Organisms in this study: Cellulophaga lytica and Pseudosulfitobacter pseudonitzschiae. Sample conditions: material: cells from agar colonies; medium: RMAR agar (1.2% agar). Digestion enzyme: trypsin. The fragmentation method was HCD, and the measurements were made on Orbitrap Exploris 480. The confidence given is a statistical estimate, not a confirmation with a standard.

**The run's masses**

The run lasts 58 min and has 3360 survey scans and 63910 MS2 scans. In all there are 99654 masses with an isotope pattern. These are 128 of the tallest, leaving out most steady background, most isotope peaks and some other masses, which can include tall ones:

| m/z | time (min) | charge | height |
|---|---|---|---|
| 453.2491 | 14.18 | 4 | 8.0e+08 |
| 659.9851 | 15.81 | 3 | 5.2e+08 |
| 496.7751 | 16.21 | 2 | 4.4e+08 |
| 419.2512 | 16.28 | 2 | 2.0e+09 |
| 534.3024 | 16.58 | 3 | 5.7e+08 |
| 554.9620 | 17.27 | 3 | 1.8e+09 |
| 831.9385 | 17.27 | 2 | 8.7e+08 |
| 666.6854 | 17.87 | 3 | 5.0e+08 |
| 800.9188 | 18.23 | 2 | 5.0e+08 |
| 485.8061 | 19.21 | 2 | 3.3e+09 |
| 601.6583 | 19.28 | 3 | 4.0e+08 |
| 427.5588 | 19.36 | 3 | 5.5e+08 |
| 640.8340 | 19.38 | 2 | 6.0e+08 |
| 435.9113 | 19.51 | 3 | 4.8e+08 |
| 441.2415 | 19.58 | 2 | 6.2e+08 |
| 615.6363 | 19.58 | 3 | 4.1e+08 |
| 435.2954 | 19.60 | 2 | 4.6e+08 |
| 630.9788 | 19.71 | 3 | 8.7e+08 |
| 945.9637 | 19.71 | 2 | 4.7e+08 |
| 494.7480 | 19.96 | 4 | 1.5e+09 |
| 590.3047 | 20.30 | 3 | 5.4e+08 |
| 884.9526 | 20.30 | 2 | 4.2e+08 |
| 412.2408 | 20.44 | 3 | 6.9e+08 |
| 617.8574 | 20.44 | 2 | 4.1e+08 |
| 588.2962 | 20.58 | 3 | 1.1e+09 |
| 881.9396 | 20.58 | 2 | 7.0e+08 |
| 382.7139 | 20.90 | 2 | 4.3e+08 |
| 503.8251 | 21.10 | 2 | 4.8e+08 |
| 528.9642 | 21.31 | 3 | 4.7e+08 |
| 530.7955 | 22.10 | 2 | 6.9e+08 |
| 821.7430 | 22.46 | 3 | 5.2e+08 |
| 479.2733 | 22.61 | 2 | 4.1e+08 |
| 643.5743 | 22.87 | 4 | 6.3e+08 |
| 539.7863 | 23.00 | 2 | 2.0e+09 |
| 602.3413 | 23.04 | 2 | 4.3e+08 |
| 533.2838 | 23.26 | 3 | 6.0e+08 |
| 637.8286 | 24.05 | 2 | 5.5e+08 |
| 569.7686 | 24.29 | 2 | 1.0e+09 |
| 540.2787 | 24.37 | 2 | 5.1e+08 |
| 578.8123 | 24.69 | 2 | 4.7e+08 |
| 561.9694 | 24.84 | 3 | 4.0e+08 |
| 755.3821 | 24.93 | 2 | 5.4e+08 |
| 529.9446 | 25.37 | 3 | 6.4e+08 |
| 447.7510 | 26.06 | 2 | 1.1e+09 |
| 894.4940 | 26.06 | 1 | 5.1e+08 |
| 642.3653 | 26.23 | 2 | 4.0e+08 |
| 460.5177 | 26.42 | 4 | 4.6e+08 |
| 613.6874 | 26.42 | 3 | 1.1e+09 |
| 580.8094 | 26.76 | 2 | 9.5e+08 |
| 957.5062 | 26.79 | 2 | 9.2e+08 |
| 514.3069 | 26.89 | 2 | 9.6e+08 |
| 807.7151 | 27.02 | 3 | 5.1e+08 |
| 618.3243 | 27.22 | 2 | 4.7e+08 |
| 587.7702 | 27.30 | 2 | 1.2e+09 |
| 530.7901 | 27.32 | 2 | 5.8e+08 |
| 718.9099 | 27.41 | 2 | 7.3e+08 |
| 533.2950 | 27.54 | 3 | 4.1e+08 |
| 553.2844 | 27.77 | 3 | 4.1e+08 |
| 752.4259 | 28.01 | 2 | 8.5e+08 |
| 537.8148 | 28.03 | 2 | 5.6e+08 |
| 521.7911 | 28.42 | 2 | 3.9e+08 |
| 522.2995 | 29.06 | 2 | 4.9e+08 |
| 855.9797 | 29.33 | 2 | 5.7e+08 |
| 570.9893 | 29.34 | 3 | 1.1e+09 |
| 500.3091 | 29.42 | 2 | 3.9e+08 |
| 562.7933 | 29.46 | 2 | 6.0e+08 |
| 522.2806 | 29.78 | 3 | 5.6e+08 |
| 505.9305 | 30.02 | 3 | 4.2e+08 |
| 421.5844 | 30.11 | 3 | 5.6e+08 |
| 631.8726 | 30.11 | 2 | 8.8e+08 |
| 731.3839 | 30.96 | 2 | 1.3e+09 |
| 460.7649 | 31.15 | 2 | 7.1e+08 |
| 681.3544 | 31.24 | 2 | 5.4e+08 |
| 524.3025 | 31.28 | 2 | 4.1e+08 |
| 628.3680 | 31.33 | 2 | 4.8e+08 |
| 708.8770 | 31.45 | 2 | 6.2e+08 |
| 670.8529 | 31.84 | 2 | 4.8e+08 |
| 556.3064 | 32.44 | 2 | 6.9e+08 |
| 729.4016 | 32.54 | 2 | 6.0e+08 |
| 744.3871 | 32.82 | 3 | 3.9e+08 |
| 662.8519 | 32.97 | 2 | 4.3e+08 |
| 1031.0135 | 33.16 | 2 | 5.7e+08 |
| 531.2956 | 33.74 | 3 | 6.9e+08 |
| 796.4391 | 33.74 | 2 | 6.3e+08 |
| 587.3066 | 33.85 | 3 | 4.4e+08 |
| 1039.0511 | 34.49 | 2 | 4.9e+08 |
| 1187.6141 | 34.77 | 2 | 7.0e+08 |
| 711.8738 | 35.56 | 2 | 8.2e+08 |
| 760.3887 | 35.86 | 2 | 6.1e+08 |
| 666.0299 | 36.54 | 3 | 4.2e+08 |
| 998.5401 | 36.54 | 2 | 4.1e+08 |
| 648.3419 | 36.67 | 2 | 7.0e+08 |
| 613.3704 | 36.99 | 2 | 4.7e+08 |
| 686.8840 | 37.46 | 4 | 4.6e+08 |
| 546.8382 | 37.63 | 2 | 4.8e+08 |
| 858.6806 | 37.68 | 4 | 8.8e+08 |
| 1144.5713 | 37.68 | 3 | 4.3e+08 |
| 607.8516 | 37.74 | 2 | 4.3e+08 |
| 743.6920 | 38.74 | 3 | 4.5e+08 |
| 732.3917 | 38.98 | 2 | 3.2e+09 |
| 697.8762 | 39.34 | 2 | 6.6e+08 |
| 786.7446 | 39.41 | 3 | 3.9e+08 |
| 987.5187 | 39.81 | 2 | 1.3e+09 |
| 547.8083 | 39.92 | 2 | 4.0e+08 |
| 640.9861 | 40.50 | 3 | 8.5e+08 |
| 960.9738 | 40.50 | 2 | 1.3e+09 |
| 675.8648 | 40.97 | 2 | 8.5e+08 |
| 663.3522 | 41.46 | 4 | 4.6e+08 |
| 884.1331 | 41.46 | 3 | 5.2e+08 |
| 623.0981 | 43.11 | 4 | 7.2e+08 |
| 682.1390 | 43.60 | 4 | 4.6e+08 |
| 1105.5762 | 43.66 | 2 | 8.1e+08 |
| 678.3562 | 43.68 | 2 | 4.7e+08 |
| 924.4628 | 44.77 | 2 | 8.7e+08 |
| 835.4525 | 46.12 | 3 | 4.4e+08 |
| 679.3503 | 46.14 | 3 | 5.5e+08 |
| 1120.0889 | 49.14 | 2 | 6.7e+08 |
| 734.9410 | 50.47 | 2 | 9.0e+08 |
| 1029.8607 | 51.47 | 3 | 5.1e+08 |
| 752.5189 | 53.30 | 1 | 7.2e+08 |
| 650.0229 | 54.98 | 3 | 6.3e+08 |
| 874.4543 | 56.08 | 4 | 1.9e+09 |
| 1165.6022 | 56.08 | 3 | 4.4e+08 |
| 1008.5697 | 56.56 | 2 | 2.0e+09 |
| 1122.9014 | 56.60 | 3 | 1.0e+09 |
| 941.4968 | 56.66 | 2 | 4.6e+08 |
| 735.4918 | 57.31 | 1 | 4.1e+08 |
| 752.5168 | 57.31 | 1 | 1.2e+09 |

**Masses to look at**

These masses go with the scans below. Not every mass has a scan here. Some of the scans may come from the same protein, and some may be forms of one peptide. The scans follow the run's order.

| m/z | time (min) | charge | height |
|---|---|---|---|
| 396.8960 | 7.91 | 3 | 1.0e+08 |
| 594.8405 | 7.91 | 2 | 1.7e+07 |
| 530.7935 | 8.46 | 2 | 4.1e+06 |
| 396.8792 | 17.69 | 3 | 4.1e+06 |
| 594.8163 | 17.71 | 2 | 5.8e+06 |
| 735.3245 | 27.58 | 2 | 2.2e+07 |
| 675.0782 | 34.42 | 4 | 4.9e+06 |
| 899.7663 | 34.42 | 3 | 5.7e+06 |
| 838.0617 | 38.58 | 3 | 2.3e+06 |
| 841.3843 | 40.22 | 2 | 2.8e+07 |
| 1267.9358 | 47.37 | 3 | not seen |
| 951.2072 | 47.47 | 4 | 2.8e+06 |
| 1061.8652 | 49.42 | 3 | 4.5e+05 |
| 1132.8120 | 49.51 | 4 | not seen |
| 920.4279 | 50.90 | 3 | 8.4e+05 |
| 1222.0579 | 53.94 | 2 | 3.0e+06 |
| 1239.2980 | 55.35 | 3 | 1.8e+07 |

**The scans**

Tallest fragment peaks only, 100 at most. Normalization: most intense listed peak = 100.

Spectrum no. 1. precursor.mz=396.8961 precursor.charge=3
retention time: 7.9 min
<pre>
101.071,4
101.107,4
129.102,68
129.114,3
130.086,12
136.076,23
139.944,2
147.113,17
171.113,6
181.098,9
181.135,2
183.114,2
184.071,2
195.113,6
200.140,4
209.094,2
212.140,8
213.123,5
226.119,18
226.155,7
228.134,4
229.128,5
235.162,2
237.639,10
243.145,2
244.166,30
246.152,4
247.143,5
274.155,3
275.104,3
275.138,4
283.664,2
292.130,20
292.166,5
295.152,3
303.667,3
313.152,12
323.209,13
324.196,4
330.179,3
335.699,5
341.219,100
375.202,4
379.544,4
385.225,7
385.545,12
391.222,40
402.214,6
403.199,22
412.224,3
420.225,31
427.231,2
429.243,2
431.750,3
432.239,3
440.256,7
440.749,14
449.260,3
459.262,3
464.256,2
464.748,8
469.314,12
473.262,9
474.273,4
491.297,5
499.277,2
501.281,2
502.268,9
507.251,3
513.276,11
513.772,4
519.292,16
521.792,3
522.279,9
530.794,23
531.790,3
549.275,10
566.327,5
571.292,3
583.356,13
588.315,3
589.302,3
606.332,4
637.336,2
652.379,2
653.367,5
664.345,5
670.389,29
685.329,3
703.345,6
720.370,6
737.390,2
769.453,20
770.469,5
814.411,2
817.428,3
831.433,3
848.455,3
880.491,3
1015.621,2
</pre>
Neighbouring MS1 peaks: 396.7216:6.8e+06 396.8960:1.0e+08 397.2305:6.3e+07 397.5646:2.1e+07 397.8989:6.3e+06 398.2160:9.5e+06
Explained peaks: 147.113: y1, 244.166: y2, 341.219: y3, 171.113: y3^2+, 469.314: y4, 235.162: y4^2+, 583.356: y5, 670.389: y6, 335.699: y6^2+, 769.453: y7, 449.260: y8^2+, 530.794: y9^2+, 292.166: b2, 420.225: b3, 519.292: b4, 606.332: b5, 303.667: b5^2+, 720.370: b6, 848.455: b7, 473.262: b8^2+, 521.792: b9^2+, 129.102: y1-18, 130.086: y1-17, 226.155: y2-18, 323.209: y3-18, 324.196: y3-17, 566.327: y5-17, 652.379: y6-18, 653.367: y6-17, 880.491: y8-17, 440.256: y8-18^2+, 440.749: y8-17^2+, 522.279: y9-17^2+, 274.155: b2-18, 275.138: b2-17, 402.214: b3-18, 403.199: b3-17, 501.281: b4-18, 502.268: b4-17, 588.315: b5-18, 589.302: b5-17, 295.152: b5-17^2+, 703.345: b6-17, 831.433: b7-17, 464.256: b8-18^2+, 464.748: b8-17^2+, 513.276: b9-17^2+, 101.107: a1, 491.297: a4, 391.222: prec-17^3+, 195.113: int(PP), 200.140: int(QV-28), 228.134: int(QV), 243.145: int(NK), 292.130: int(YQ), 330.179: int(SNK), 427.231: int(SNKP), 429.243: int(VSNK), 101.071: Q immonium, 136.076: Y immonium
Call: KYQVSNKPPK, almost certain

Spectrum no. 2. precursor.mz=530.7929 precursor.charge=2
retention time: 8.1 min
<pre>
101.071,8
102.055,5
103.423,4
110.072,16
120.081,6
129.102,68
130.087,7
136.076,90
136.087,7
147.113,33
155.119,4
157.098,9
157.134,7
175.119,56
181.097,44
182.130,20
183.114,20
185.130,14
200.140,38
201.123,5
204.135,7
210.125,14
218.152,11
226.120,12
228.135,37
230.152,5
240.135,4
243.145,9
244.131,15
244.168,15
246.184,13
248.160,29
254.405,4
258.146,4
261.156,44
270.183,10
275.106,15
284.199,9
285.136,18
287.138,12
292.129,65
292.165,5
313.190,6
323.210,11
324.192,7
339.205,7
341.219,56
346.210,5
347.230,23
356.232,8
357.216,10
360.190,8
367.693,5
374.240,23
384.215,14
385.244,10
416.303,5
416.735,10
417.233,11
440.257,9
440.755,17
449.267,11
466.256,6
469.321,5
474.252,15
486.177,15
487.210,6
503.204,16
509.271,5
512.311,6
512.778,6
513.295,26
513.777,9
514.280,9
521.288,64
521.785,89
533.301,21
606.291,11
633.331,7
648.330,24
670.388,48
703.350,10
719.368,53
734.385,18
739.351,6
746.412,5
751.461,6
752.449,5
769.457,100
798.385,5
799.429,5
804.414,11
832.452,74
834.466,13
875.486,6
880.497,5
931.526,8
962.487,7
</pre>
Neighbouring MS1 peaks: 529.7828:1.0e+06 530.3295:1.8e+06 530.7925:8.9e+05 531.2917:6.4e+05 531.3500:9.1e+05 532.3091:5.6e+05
Against scan 1, the neutral mass is about 128.10 Da lighter. Recurring here: scan 1's y1, y2, y3, y6 and y7. Shifted by that mass: scan 1's b3 to 292.129 (b2 here).
Explained peaks: 147.113: y1, 244.168: y2, 341.219: y3, 670.388: y6, 769.457: y7, 292.129: b2, 129.102: y1-18, 130.087: y1-17, 323.210: y3-18, 324.192: y3-17, 880.497: y8-17, 440.257: y8-18^2+, 275.106: b2-17, 521.785: prec-18^2+, 101.071: Q immonium, 136.076: Y immonium
Call: YQVSNKPPK, almost certain

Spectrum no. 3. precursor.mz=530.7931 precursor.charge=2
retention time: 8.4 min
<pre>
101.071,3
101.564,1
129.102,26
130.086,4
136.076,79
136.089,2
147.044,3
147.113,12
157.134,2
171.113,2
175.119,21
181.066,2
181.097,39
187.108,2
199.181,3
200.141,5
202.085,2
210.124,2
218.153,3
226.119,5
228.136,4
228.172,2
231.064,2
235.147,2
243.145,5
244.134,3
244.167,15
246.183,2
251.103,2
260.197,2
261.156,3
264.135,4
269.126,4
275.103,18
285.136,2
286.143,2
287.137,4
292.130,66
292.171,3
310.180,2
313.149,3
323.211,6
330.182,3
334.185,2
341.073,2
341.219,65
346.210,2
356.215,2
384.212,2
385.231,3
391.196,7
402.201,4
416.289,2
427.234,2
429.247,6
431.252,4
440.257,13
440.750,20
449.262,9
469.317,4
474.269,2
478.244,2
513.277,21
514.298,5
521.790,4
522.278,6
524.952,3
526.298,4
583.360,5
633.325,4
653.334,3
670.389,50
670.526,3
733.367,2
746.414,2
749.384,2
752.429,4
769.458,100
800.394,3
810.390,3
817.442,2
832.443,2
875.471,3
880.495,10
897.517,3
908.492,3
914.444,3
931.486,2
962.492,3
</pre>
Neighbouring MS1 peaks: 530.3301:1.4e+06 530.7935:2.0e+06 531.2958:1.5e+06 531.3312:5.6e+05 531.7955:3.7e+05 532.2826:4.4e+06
Same precursor as scan 2 and at about the same time. Shared peaks include scan 2's b2, y1, y2, y3, y6 and y7.
Explained peaks: 147.113: y1, 244.167: y2, 341.219: y3, 469.317: y4, 583.360: y5, 670.389: y6, 769.458: y7, 385.231: y7^2+, 897.517: y8, 449.262: y8^2+, 292.130: b2, 391.196: b3, 129.102: y1-18, 130.086: y1-17, 323.211: y3-18, 752.429: y7-17, 880.495: y8-17, 440.257: y8-18^2+, 440.750: y8-17^2+, 275.103: b2-17, 800.394: b7-17, 264.135: a2, 521.790: prec-18^2+, 522.278: prec-17^2+, 187.108: int(VS), 200.141: int(QV-28), 228.136: int(QV), 243.145: int(NK), 427.234: int(SNKP), 429.247: int(VSNK), 101.071: Q immonium, 136.076: Y immonium
Call: YQVSNKPPK, almost certain

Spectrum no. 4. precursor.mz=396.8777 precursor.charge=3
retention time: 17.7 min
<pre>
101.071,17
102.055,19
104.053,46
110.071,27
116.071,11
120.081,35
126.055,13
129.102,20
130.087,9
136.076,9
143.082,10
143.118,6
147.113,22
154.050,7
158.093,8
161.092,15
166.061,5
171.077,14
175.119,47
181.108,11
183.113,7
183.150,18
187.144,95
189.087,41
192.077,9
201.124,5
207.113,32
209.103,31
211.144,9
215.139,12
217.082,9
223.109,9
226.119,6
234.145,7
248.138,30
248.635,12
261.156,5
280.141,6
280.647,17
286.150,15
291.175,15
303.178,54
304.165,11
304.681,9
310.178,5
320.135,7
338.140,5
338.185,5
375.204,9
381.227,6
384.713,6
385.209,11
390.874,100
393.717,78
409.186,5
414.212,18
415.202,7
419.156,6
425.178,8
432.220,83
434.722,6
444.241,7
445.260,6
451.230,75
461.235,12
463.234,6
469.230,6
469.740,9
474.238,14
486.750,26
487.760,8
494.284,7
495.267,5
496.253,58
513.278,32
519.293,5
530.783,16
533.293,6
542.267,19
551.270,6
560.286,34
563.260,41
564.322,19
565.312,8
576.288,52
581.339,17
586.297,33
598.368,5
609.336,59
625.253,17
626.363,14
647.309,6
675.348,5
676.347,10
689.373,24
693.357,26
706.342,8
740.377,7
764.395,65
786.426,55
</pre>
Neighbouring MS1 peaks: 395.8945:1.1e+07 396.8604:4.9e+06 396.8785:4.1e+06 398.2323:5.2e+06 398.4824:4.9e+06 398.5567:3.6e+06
Explained peaks: 175.119: y1, 303.178: y2, 432.220: y3, 563.260: y4, 676.347: y5, 474.238: y7^2+, 530.783: y8^2+, 513.278: b4, 626.363: b5, 158.093: y1-17, 286.150: y2-17, 414.212: y3-18, 381.227: b3-17, 495.267: b4-18, 496.253: b4-17, 248.138: b4-18^2+, 609.336: b5-17, 304.681: b5-18^2+, 740.377: b6-17, 434.722: b7-18^2+, 101.071: a1, 598.368: a5, 390.874: prec-18^3+, 102.055: E immonium, 104.053: M immonium
Call: QIRDIMEQR, almost certain
Probably co-isolated: SEAHAELFER, charge 3, m/z 396.86; its peaks: 217.082: b2, 425.178: b4, 451.230: y3, 625.253: b6, 693.357: y5, 764.395: y6

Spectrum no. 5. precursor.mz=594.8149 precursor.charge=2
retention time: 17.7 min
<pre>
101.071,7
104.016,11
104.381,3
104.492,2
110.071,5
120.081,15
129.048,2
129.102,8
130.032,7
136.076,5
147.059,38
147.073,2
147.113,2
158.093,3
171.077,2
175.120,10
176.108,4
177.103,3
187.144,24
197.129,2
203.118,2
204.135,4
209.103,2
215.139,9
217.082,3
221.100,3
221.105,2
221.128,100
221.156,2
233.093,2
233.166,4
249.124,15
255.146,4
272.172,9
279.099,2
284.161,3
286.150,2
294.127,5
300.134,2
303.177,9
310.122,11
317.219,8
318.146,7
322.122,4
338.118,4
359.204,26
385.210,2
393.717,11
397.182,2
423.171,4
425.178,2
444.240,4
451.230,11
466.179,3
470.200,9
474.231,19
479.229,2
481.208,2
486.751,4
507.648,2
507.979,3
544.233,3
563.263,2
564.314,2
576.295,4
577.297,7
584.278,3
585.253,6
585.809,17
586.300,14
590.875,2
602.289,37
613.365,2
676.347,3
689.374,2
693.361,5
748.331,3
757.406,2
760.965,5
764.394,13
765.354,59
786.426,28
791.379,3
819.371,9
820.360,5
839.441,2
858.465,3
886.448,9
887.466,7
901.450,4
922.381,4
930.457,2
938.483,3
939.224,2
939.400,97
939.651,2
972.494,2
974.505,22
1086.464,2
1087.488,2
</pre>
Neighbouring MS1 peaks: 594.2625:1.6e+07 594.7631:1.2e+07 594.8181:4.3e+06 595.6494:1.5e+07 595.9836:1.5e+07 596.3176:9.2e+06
Same neutral mass as scan 4, at another charge and at about the same time. Shared peaks include that scan's y1, y2, y4 and y5.
Explained peaks: 175.120: y1, 303.177: y2, 563.263: y4, 676.347: y5, 791.379: y6, 757.406: b6, 886.448: b7, 158.093: y1-17, 286.150: y2-17, 930.457: y7-17, 101.071: a1, 585.809: prec-18^2+, 586.300: prec-17^2+
Call: QIRDIMEQR, highly likely
Probably co-isolated: SEAHAELFER, charge 2, m/z 594.79; its peaks: 217.082: b2, 425.178: b4, 451.230: y3, 564.314: y4, 693.361: y5, 764.394: y6, 901.450: y7, 972.494: y8

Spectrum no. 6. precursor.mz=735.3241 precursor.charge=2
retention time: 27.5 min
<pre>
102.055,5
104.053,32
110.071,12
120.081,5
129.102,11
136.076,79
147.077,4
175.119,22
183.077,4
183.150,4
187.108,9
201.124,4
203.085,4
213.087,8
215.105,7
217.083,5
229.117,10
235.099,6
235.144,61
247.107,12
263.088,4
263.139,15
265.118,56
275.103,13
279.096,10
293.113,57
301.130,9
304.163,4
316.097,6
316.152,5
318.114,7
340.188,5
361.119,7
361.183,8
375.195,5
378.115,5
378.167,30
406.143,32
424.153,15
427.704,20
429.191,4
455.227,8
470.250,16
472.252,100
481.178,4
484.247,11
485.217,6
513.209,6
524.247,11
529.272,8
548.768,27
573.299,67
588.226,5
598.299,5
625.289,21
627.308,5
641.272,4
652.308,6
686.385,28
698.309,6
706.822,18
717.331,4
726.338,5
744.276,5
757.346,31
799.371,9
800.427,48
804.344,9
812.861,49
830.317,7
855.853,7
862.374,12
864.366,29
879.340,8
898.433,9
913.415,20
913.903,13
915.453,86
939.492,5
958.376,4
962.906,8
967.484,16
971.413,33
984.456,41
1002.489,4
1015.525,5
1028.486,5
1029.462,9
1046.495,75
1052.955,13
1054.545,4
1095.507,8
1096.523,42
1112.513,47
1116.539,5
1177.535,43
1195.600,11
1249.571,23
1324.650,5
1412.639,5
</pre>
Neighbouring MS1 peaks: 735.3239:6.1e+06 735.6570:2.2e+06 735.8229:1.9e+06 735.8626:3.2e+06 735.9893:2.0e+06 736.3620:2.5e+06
Explained peaks: 175.119: y1, 304.163: y2, 375.195: y3, 472.252: y4, 573.299: y5, 686.385: y6, 800.427: y7, 915.453: y8, 1046.495: y9, 1177.535: y10, 293.113: b2, 424.153: b3, 455.227: y4-17, 898.433: y8-17, 1028.486: y9-18, 1029.462: y9-17, 275.103: b2-18, 406.143: b3-18, 879.340: b7-18, 102.055: a1, 265.118: a2, 263.088: int(MM), 361.119: int(MDN), 378.115: int(MMD), 104.053: M immonium, 136.076: Y immonium
Call: EYMMDNLTPAER, almost certain

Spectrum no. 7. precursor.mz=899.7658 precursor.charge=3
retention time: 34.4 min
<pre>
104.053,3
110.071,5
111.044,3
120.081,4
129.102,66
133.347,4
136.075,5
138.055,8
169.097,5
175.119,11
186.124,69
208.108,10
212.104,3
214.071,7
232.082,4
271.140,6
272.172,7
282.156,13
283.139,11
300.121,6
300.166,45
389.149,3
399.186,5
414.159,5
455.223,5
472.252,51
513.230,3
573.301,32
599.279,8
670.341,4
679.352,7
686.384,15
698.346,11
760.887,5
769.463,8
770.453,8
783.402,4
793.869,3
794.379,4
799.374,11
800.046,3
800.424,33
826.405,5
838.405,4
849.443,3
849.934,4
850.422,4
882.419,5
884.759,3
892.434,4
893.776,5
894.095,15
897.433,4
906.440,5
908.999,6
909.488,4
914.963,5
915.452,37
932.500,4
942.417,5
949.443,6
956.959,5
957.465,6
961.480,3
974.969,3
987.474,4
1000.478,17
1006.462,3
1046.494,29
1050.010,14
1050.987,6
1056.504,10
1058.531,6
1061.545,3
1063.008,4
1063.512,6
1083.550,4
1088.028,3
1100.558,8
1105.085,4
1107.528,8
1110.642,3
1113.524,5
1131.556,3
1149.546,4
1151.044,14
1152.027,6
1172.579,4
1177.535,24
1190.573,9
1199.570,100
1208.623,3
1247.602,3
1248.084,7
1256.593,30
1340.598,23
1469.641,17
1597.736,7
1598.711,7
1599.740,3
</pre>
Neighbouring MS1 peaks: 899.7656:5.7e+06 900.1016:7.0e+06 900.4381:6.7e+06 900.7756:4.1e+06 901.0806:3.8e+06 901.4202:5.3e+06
Relative to scan 6, the neutral mass is about 1227.64 Da heavier. The peaks in common include that scan's y1, y4, y5, y6, y7, y8, y9 and y10.
Explained peaks: 175.119: y1, 472.252: y4, 573.301: y5, 686.384: y6, 800.424: y7, 915.452: y8, 1046.494: y9, 1177.535: y10, 1340.598: y11, 1469.641: y12, 1597.736: y13, 799.374: y13^2+, 906.440: y15^2+, 956.959: y16^2+, 1000.478: y17^2+, 1050.010: y18^2+, 1107.528: y19^2+, 1151.044: y20^2+, 1199.570: y21^2+, 800.046: y21^3+, 1256.593: y22^2+, 186.124: b2, 300.166: b3, 599.279: b6, 698.346: b7, 987.474: b10, 1100.558: b11, 679.352: b13^2+, 760.887: b14^2+, 826.405: b15^2+, 949.443: b17^2+, 1006.462: b18^2+, 1063.008: b19^2+, 1113.524: b20^2+, 455.223: y4-17, 783.402: y7-17, 1190.573: y21-18^2+, 1248.084: y22-17^2+, 169.097: b2-17, 282.156: b3-18, 283.139: b3-17, 670.341: b13-18^2+, 272.172: a3, 894.095: prec-17^3+, 212.104: int(NP), 300.121: int(PSD), 399.186: int(PSDV), 414.159: int(NPSD), 104.053: M immonium, 136.075: Y immonium, 957.465: y16^2+ 13C, 1063.512: b19^2+ 13C
Call: GKNPSDVSTTLKEYMMDNLTPAER, almost certain

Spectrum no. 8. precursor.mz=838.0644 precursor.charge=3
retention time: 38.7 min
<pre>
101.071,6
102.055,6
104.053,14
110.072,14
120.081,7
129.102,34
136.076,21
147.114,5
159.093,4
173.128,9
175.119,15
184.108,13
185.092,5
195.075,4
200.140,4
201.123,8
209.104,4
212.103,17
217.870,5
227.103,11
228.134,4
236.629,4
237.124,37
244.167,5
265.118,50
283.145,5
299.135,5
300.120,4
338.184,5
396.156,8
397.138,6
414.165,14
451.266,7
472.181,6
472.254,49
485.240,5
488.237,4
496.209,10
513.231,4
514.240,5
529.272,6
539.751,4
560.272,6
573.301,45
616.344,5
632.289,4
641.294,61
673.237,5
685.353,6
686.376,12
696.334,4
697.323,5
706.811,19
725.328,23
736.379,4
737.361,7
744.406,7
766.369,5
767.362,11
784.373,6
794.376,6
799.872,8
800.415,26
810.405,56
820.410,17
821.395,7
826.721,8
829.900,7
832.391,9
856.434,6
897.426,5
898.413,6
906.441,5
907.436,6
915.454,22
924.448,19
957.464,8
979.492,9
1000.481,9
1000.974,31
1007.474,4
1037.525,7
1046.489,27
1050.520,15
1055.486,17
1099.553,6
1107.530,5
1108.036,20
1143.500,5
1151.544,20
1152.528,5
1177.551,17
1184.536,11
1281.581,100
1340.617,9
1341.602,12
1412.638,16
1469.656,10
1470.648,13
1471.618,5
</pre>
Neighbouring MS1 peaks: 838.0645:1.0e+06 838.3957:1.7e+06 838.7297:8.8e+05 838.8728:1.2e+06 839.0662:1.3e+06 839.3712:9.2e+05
Relative to scan 7, the neutral mass is about 185.10 Da lighter. Shared peaks include that scan's y7, y9, y10, y11, y12, y15^2+, y17^2+ and y19^2+. Shifted by that mass: scan 7's b6 to 414.165 (b4 here), b7 to 513.231 (b5 here), b11 to 915.454 (b9 here).
Explained peaks: 175.119: y1, 472.254: y4, 236.629: y4^2+, 573.301: y5, 686.376: y6, 800.415: y7, 1046.489: y9, 1177.551: y10, 1340.617: y11, 1469.656: y12, 906.441: y15^2+, 1000.481: y17^2+, 1107.530: y19^2+, 212.103: b2, 299.135: b3, 414.165: b4, 513.231: b5, 915.454: b9, 195.075: b2-17, 396.156: b4-18, 397.138: b4-17, 496.209: b5-17, 897.426: b9-18, 898.413: b9-17, 725.328: b13-17^2+, 184.108: a2, 485.240: a5, 832.391: prec-17^3+, 300.120: int(PSD), 102.055: E immonium, 104.053: M immonium, 136.076: Y immonium, 1470.648: y12 13C
Call: NPSDVSTTLKEYMMDNLTPAER, almost certain
Probably co-isolated: TYMPEMNPMMIYR, charge 2, m/z 838.87; its peaks: 265.118: b2, 338.184: y2, 451.266: y3, 810.405: y6, 924.448: y7, 1055.486: y8, 1184.536: y9, 1281.581: y10

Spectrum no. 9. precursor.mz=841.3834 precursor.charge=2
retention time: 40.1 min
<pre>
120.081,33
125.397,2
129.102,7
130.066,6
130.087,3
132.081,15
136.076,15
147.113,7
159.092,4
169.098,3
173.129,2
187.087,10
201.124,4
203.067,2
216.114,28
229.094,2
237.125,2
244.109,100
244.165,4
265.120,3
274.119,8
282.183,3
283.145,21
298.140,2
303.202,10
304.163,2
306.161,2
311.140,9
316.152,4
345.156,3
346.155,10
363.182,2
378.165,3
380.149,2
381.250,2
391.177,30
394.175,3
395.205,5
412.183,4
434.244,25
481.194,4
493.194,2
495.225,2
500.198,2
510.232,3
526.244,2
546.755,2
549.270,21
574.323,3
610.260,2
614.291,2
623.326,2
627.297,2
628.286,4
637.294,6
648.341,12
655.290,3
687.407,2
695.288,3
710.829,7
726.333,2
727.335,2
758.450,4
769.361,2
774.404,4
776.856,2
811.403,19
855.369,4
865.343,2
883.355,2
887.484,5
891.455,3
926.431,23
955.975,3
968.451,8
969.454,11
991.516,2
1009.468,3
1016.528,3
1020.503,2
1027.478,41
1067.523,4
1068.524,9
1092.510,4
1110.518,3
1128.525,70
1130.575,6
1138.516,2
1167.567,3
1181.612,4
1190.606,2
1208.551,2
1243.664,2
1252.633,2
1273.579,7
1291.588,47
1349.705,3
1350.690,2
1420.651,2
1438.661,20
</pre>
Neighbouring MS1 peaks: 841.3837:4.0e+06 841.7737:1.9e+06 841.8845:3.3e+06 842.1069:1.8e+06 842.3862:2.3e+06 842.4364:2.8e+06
Explained peaks: 147.113: y1, 303.202: y3, 434.244: y4, 549.270: y5, 648.341: y6, 811.403: y7, 926.431: y8, 1027.478: y9, 1128.525: y10, 1291.588: y11, 1438.661: y12, 244.109: b2, 391.177: b3, 655.290: b5, 129.102: y1-18, 130.087: y1-17, 1009.468: y9-18, 1110.518: y10-18, 1273.579: y11-18, 637.294: y11-18^2+, 1420.651: y12-18, 710.829: y12-18^2+, 216.114: a2, 363.182: a3, 627.297: a5, 237.125: int(YT-28), 265.120: int(YT), 283.145: int(FY-28), 311.140: int(FY), 378.165: int(DYV), 380.149: int(TDY), 481.194: int(YTTD), 493.194: int(DYVD), 120.081: F immonium, 136.076: Y immonium, 159.092: W immonium
Call: GWFYTTDYVDMGVK, almost certain
Probably co-isolated: LSDIADNKYFLLNEEAINEAIK, charge 3, m/z 841.77; its peaks: 201.124: b2, 316.152: b3, 574.323: y5, 687.407: y6, 887.484: y8, 1016.528: y9, 1020.503: b9, 1130.575: y10, 1167.567: b10

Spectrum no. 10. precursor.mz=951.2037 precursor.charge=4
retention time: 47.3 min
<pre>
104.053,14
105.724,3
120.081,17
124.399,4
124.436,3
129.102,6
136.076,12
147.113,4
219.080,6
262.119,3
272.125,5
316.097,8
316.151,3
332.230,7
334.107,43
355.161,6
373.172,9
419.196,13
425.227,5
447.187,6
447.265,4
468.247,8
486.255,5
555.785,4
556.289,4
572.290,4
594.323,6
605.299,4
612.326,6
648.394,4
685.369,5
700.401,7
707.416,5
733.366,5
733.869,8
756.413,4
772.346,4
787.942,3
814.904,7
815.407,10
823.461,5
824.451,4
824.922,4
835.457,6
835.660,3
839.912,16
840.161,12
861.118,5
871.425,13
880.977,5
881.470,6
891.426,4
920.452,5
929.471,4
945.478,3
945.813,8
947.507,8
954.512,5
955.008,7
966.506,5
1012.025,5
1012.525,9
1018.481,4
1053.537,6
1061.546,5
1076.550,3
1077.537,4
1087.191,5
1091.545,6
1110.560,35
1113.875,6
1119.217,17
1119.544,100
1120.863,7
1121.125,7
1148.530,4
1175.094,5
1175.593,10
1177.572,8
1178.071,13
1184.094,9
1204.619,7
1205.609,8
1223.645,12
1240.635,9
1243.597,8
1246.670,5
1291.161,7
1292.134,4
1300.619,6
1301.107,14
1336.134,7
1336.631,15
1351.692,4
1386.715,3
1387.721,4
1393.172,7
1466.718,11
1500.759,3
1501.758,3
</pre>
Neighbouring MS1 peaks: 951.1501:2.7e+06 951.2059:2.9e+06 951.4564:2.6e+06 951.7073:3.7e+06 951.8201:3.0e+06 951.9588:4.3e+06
Explained peaks: 147.113: y1, 648.394: y6, 947.507: y9, 1061.546: y10, 1246.670: y12, 787.942: y15^2+, 823.461: y16^2+, 880.977: y17^2+, 954.512: y18^2+, 1012.025: y19^2+, 1076.550: y20^2+, 1177.572: y22^2+, 1300.619: y24^2+, 1336.134: y25^2+, 1119.217: y31^3+, 219.080: b2, 334.107: b3, 447.187: b4, 772.346: b7, 1018.481: b9, 129.102: y1-18, 316.097: b3-18, 419.196: a4, 316.151: int(SDL), 425.227: int(PPMV), 572.290: int(PPMVF), 104.053: M immonium, 120.081: F immonium, 955.008: y18^2+ 13C, 1012.525: y19^2+ 13C, 1178.071: y22^2+ 13C, 1336.631: y25^2+ 13C
Call: MSDLPPMVFLADMDSEDFDASLKGKNPSDVSTTLK, almost certain
Probably co-isolated: GDVTLQGEKYLFNYLGSMQLFDGKK, charge 3, m/z 951.16; its peaks: 272.125: b3, 332.230: y3, 373.172: b4, 486.255: b5, 594.323: y5, 707.416: y6, 966.506: y8, 1053.537: y9, 1091.545: b10, 1110.560: y10, 1204.619: b11, 1223.645: y11, 1351.692: b12, 1386.715: y12, 1500.759: y13

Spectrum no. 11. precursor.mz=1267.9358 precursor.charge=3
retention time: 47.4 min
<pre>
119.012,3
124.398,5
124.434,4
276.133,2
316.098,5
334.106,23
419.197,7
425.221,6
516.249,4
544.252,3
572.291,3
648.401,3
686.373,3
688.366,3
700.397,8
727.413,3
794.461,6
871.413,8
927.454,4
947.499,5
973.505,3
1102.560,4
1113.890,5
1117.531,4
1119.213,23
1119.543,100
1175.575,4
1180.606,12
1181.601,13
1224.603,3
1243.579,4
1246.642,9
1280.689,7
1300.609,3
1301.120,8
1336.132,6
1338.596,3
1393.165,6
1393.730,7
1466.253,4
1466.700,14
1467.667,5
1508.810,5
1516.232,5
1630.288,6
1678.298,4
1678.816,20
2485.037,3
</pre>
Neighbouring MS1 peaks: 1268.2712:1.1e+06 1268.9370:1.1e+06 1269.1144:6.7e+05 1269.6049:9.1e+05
The same neutral mass as scan 10, in a different charge state and at about the same time. The peaks in common include scan 10's b3, y6, y9, y12, y24^2+ and y25^2+.
Explained peaks: 648.401: y6, 947.499: y9, 1246.642: y12, 1300.609: y24^2+, 1336.132: y25^2+, 1678.298: y31^2+, 334.106: b3, 544.252: b5, 871.413: b8, 316.098: b3-18, 1467.667: b27-18^2+, 516.249: a5, 1301.120: y24^2+ 13C
Call: MSDLPPMVFLADMDSEDFDASLKGKNPSDVSTTLK, highly likely

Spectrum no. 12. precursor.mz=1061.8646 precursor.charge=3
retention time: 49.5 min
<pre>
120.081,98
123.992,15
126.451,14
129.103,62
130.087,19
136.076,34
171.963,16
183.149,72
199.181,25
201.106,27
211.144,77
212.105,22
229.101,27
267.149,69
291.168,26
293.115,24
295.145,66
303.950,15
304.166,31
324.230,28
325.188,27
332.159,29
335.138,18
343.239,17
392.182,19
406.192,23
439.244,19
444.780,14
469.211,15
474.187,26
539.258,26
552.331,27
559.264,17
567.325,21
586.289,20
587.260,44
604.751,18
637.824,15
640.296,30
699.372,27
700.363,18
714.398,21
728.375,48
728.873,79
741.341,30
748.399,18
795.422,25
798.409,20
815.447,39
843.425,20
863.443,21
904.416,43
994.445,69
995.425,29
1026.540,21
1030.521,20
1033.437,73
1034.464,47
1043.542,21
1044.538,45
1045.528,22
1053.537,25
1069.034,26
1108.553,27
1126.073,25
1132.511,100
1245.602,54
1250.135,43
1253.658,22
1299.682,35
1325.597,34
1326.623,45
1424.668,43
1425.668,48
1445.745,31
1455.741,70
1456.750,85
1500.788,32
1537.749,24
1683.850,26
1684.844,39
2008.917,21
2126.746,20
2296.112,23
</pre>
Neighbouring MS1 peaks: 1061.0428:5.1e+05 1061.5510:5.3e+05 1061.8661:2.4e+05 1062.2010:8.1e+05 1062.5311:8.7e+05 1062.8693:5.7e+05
Explained peaks: 291.168: y3, 406.192: y4, 640.296: y6, 741.341: y7, 904.416: y8, 1033.437: y9, 1132.511: y10, 1245.602: y11, 1455.741: y13, 728.375: y13^2+, 1683.850: y15, 295.145: b2, 587.260: b4, 1026.540: b18^2+, 129.103: y1-18, 130.087: y1-17, 267.149: a2, 212.105: int(PGG), 324.230: int(PLI), 325.188: int(PGGI), 392.182: int(YEV), 120.081: F immonium, 136.076: Y immonium, 728.873: y13^2+ 13C, 1684.844: y15 13C
Call: FFYEVTFNKPGGIPMPLIVEYTYADGSK, highly likely
Probably co-isolated: TAGQEVIVSMLPVMDDFDR, charge 2, m/z 1062.01; its peaks: 586.289: b6, 699.372: b7, 1325.597: y11, 1424.668: y12, 1456.750: b14, 1537.749: y13

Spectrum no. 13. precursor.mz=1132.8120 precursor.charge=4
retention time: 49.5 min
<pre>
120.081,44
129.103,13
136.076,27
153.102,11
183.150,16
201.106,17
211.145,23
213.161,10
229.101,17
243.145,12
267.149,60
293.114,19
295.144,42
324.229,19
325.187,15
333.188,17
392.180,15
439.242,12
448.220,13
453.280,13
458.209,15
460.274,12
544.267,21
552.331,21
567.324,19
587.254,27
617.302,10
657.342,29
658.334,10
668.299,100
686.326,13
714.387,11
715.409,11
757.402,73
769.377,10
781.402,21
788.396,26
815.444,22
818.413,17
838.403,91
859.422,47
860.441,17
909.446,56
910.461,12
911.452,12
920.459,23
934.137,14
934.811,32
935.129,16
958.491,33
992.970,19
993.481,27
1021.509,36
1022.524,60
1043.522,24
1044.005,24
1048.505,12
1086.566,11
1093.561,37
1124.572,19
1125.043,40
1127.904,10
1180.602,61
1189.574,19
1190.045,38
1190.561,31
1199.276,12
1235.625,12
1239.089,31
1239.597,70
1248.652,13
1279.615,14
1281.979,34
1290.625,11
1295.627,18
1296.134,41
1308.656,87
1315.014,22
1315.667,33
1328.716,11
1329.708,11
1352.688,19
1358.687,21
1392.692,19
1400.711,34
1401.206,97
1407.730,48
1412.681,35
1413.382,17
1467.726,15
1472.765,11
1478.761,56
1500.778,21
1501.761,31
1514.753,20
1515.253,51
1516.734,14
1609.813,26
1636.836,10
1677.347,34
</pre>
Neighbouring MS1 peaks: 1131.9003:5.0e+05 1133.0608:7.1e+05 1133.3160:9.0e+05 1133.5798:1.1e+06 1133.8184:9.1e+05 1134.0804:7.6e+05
Against scan 12, the neutral mass is about 1344.65 Da heavier. The peaks in common include that scan's b2 and b4. Shifted by that mass, divided by the ion's charge: that scan's y13^2+ to 1400.711 (y24^2+ here).
Explained peaks: 460.274: y3, 757.402: y6, 920.459: y7, 1021.509: y8, 818.413: y14^2+, 911.452: y16^2+, 992.970: y17^2+, 1125.043: y19^2+, 1239.089: y21^2+, 1295.627: y22^2+, 1400.711: y24^2+, 934.137: y24^3+, 1514.753: y26^2+, 295.144: b2, 458.209: b3, 587.254: b4, 686.326: b5, 1500.778: b13, 668.299: b5-18, 267.149: a2, 1472.765: a13, 324.229: int(PLI), 325.187: int(PGGI), 392.180: int(YEV), 439.242: int(IPMP), 715.409: int(PLIVEY), 120.081: F immonium, 136.076: Y immonium, 1239.597: y21^2+ 13C, 1296.134: y22^2+ 13C, 1401.206: y24^2+ 13C, 1515.253: y26^2+ 13C
Call: FFYEVTFNKPGGIPMPLIVEYTYADGSKENVTYPAEVWR, highly likely

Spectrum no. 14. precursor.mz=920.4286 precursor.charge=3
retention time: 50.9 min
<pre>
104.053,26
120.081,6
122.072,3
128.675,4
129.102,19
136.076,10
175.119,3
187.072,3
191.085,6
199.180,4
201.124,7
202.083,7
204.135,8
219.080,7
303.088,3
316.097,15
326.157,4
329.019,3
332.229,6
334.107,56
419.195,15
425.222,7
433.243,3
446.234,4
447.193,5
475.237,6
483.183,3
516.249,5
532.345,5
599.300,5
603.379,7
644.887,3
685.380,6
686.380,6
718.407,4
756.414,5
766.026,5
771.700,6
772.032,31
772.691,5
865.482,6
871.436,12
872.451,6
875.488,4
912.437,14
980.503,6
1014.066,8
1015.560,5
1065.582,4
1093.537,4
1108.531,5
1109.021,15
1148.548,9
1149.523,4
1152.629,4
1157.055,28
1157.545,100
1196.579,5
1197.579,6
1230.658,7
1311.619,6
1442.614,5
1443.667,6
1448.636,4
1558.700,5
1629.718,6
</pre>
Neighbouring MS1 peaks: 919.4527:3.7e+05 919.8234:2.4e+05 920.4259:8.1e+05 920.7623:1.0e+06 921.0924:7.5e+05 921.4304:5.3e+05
Against scan 10, this peptide measures about 1042.52 Da lighter. Shared peaks include scan 10's b2, b3 and b4. Shifted by that mass, divided by the ion's charge: scan 10's y18^2+ to 433.243 (y8^2+ here).
Explained peaks: 204.135: y2, 332.229: y3, 532.345: y5, 603.379: y6, 718.407: y7, 865.482: y8, 433.243: y8^2+, 980.503: y9, 1196.579: y11, 1311.619: y12, 1108.531: y20^2+, 1157.055: y21^2+, 219.080: b2, 334.107: b3, 447.193: b4, 1448.636: b13, 129.102: y1-18, 1148.548: y21-17^2+, 316.097: b3-18, 191.085: a2, 419.195: a4, 425.222: int(PPMV), 475.237: int(PMVF), 104.053: M immonium, 120.081: F immonium, 1197.579: y11 13C
Call: MSDLPPMVFLADMDSEDFDASLKGK, almost certain

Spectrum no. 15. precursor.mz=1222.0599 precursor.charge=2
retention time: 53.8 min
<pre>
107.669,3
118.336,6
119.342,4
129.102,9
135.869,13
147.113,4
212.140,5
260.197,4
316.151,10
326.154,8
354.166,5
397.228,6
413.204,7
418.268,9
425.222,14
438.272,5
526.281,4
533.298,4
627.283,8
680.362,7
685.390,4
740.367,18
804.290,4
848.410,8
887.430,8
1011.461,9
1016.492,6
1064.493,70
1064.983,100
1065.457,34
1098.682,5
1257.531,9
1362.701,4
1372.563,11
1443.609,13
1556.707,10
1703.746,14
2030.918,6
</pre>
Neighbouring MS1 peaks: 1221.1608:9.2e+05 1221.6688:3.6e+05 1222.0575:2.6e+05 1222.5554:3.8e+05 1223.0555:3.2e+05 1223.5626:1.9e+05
Explained peaks: 147.113: y1, 260.197: y2, 418.268: y4, 533.298: y5, 680.362: y6, 1011.461: y9, 1257.531: y11, 1372.563: y12, 1443.609: y13, 1703.746: y15, 2030.918: y18, 1064.493: y19^2+, 316.151: b3, 413.204: b4, 740.367: b7, 887.430: b8, 129.102: y1-18, 326.154: int(PPM), 425.222: int(PPMV)
Call: SDLPPMVFLADMDSEDFDASLK, almost certain

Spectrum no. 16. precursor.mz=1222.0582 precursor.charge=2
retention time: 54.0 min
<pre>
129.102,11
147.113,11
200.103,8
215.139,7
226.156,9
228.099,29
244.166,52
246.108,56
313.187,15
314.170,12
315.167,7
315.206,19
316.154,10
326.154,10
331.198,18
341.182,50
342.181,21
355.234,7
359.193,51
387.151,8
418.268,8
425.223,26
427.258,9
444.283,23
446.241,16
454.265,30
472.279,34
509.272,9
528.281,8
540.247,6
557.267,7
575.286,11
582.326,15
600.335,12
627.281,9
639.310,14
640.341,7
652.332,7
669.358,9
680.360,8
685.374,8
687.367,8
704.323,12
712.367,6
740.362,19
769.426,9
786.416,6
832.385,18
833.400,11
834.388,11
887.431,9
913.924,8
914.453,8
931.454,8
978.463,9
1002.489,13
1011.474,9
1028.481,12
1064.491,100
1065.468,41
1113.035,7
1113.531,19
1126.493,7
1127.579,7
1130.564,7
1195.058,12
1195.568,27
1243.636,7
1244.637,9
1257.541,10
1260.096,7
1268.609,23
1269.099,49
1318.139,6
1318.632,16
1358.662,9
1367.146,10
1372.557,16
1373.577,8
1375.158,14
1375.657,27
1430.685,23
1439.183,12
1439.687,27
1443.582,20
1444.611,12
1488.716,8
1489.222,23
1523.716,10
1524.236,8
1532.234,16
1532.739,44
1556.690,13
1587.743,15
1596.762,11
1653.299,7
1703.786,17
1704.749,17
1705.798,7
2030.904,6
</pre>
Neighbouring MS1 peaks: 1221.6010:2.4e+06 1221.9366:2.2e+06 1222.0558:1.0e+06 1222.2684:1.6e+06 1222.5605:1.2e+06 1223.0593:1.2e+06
The same precursor as scan 15 and at about the same time. Shared peaks include that scan's y4, y6, y9, y11, y12, y13, y18 and y19^2+.
Explained peaks: 147.113: y1, 418.268: y4, 680.360: y6, 1011.474: y9, 1126.493: y10, 1257.541: y11, 1372.557: y12, 1443.582: y13, 1556.690: y14, 2030.904: y18, 1064.491: y19^2+, 316.154: b3, 740.362: b7, 887.431: b8, 129.102: y1-18, 712.367: a7
Call: SDLPPMVFLADMDSEDFDASLK, almost certain

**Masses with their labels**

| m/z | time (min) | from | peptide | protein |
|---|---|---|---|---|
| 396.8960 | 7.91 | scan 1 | KYQVSNKPPK | Putative aminopeptidase (F0RAP3) |
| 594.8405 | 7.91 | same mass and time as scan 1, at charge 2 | KYQVSNKPPK | Putative aminopeptidase (F0RAP3) |
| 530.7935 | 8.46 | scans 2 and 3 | YQVSNKPPK | Putative aminopeptidase (F0RAP3) |
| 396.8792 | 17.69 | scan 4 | QIRDIMEQR | Putative aminopeptidase (F0RAP3) |
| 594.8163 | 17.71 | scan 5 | QIRDIMEQR | Putative aminopeptidase (F0RAP3) |
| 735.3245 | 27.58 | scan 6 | EYMMDNLTPAER | Putative aminopeptidase (F0RAP3) |
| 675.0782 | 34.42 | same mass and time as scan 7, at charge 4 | GKNPSDVSTTLKEYMMDNLTPAER | Putative aminopeptidase (F0RAP3) |
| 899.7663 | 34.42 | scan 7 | GKNPSDVSTTLKEYMMDNLTPAER | Putative aminopeptidase (F0RAP3) |
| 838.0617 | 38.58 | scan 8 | NPSDVSTTLKEYMMDNLTPAER | Putative aminopeptidase (F0RAP3) |
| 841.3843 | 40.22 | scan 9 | GWFYTTDYVDMGVK | Putative aminopeptidase (F0RAP3) |
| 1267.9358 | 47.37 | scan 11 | MSDLPPMVFLADMDSEDFDASLKGKNPSDVSTTLK | Putative aminopeptidase (F0RAP3) |
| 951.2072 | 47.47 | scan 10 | MSDLPPMVFLADMDSEDFDASLKGKNPSDVSTTLK | Putative aminopeptidase (F0RAP3) |
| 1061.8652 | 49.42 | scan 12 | FFYEVTFNKPGGIPMPLIVEYTYADGSK | Putative aminopeptidase (F0RAP3) |
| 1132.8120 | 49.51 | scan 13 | FFYEVTFNKPGGIPMPLIVEYTYADGSKENVTYPAEVWR | Putative aminopeptidase (F0RAP3) |
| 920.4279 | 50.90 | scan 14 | MSDLPPMVFLADMDSEDFDASLKGK | Putative aminopeptidase (F0RAP3) |
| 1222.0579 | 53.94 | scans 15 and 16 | SDLPPMVFLADMDSEDFDASLK | Putative aminopeptidase (F0RAP3) |
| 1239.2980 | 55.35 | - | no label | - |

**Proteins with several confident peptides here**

- Scans 1, 2, 3, 4, 5, 6, 7, 8, 9, 10, 11, 12, 13, 14, 15 and 16: 12 peptides of Putative aminopeptidase (Celly_0601, F0RAP3). These scans cover residues 583-596, 600-618, 622-668 and 676-714 of its 769 residues.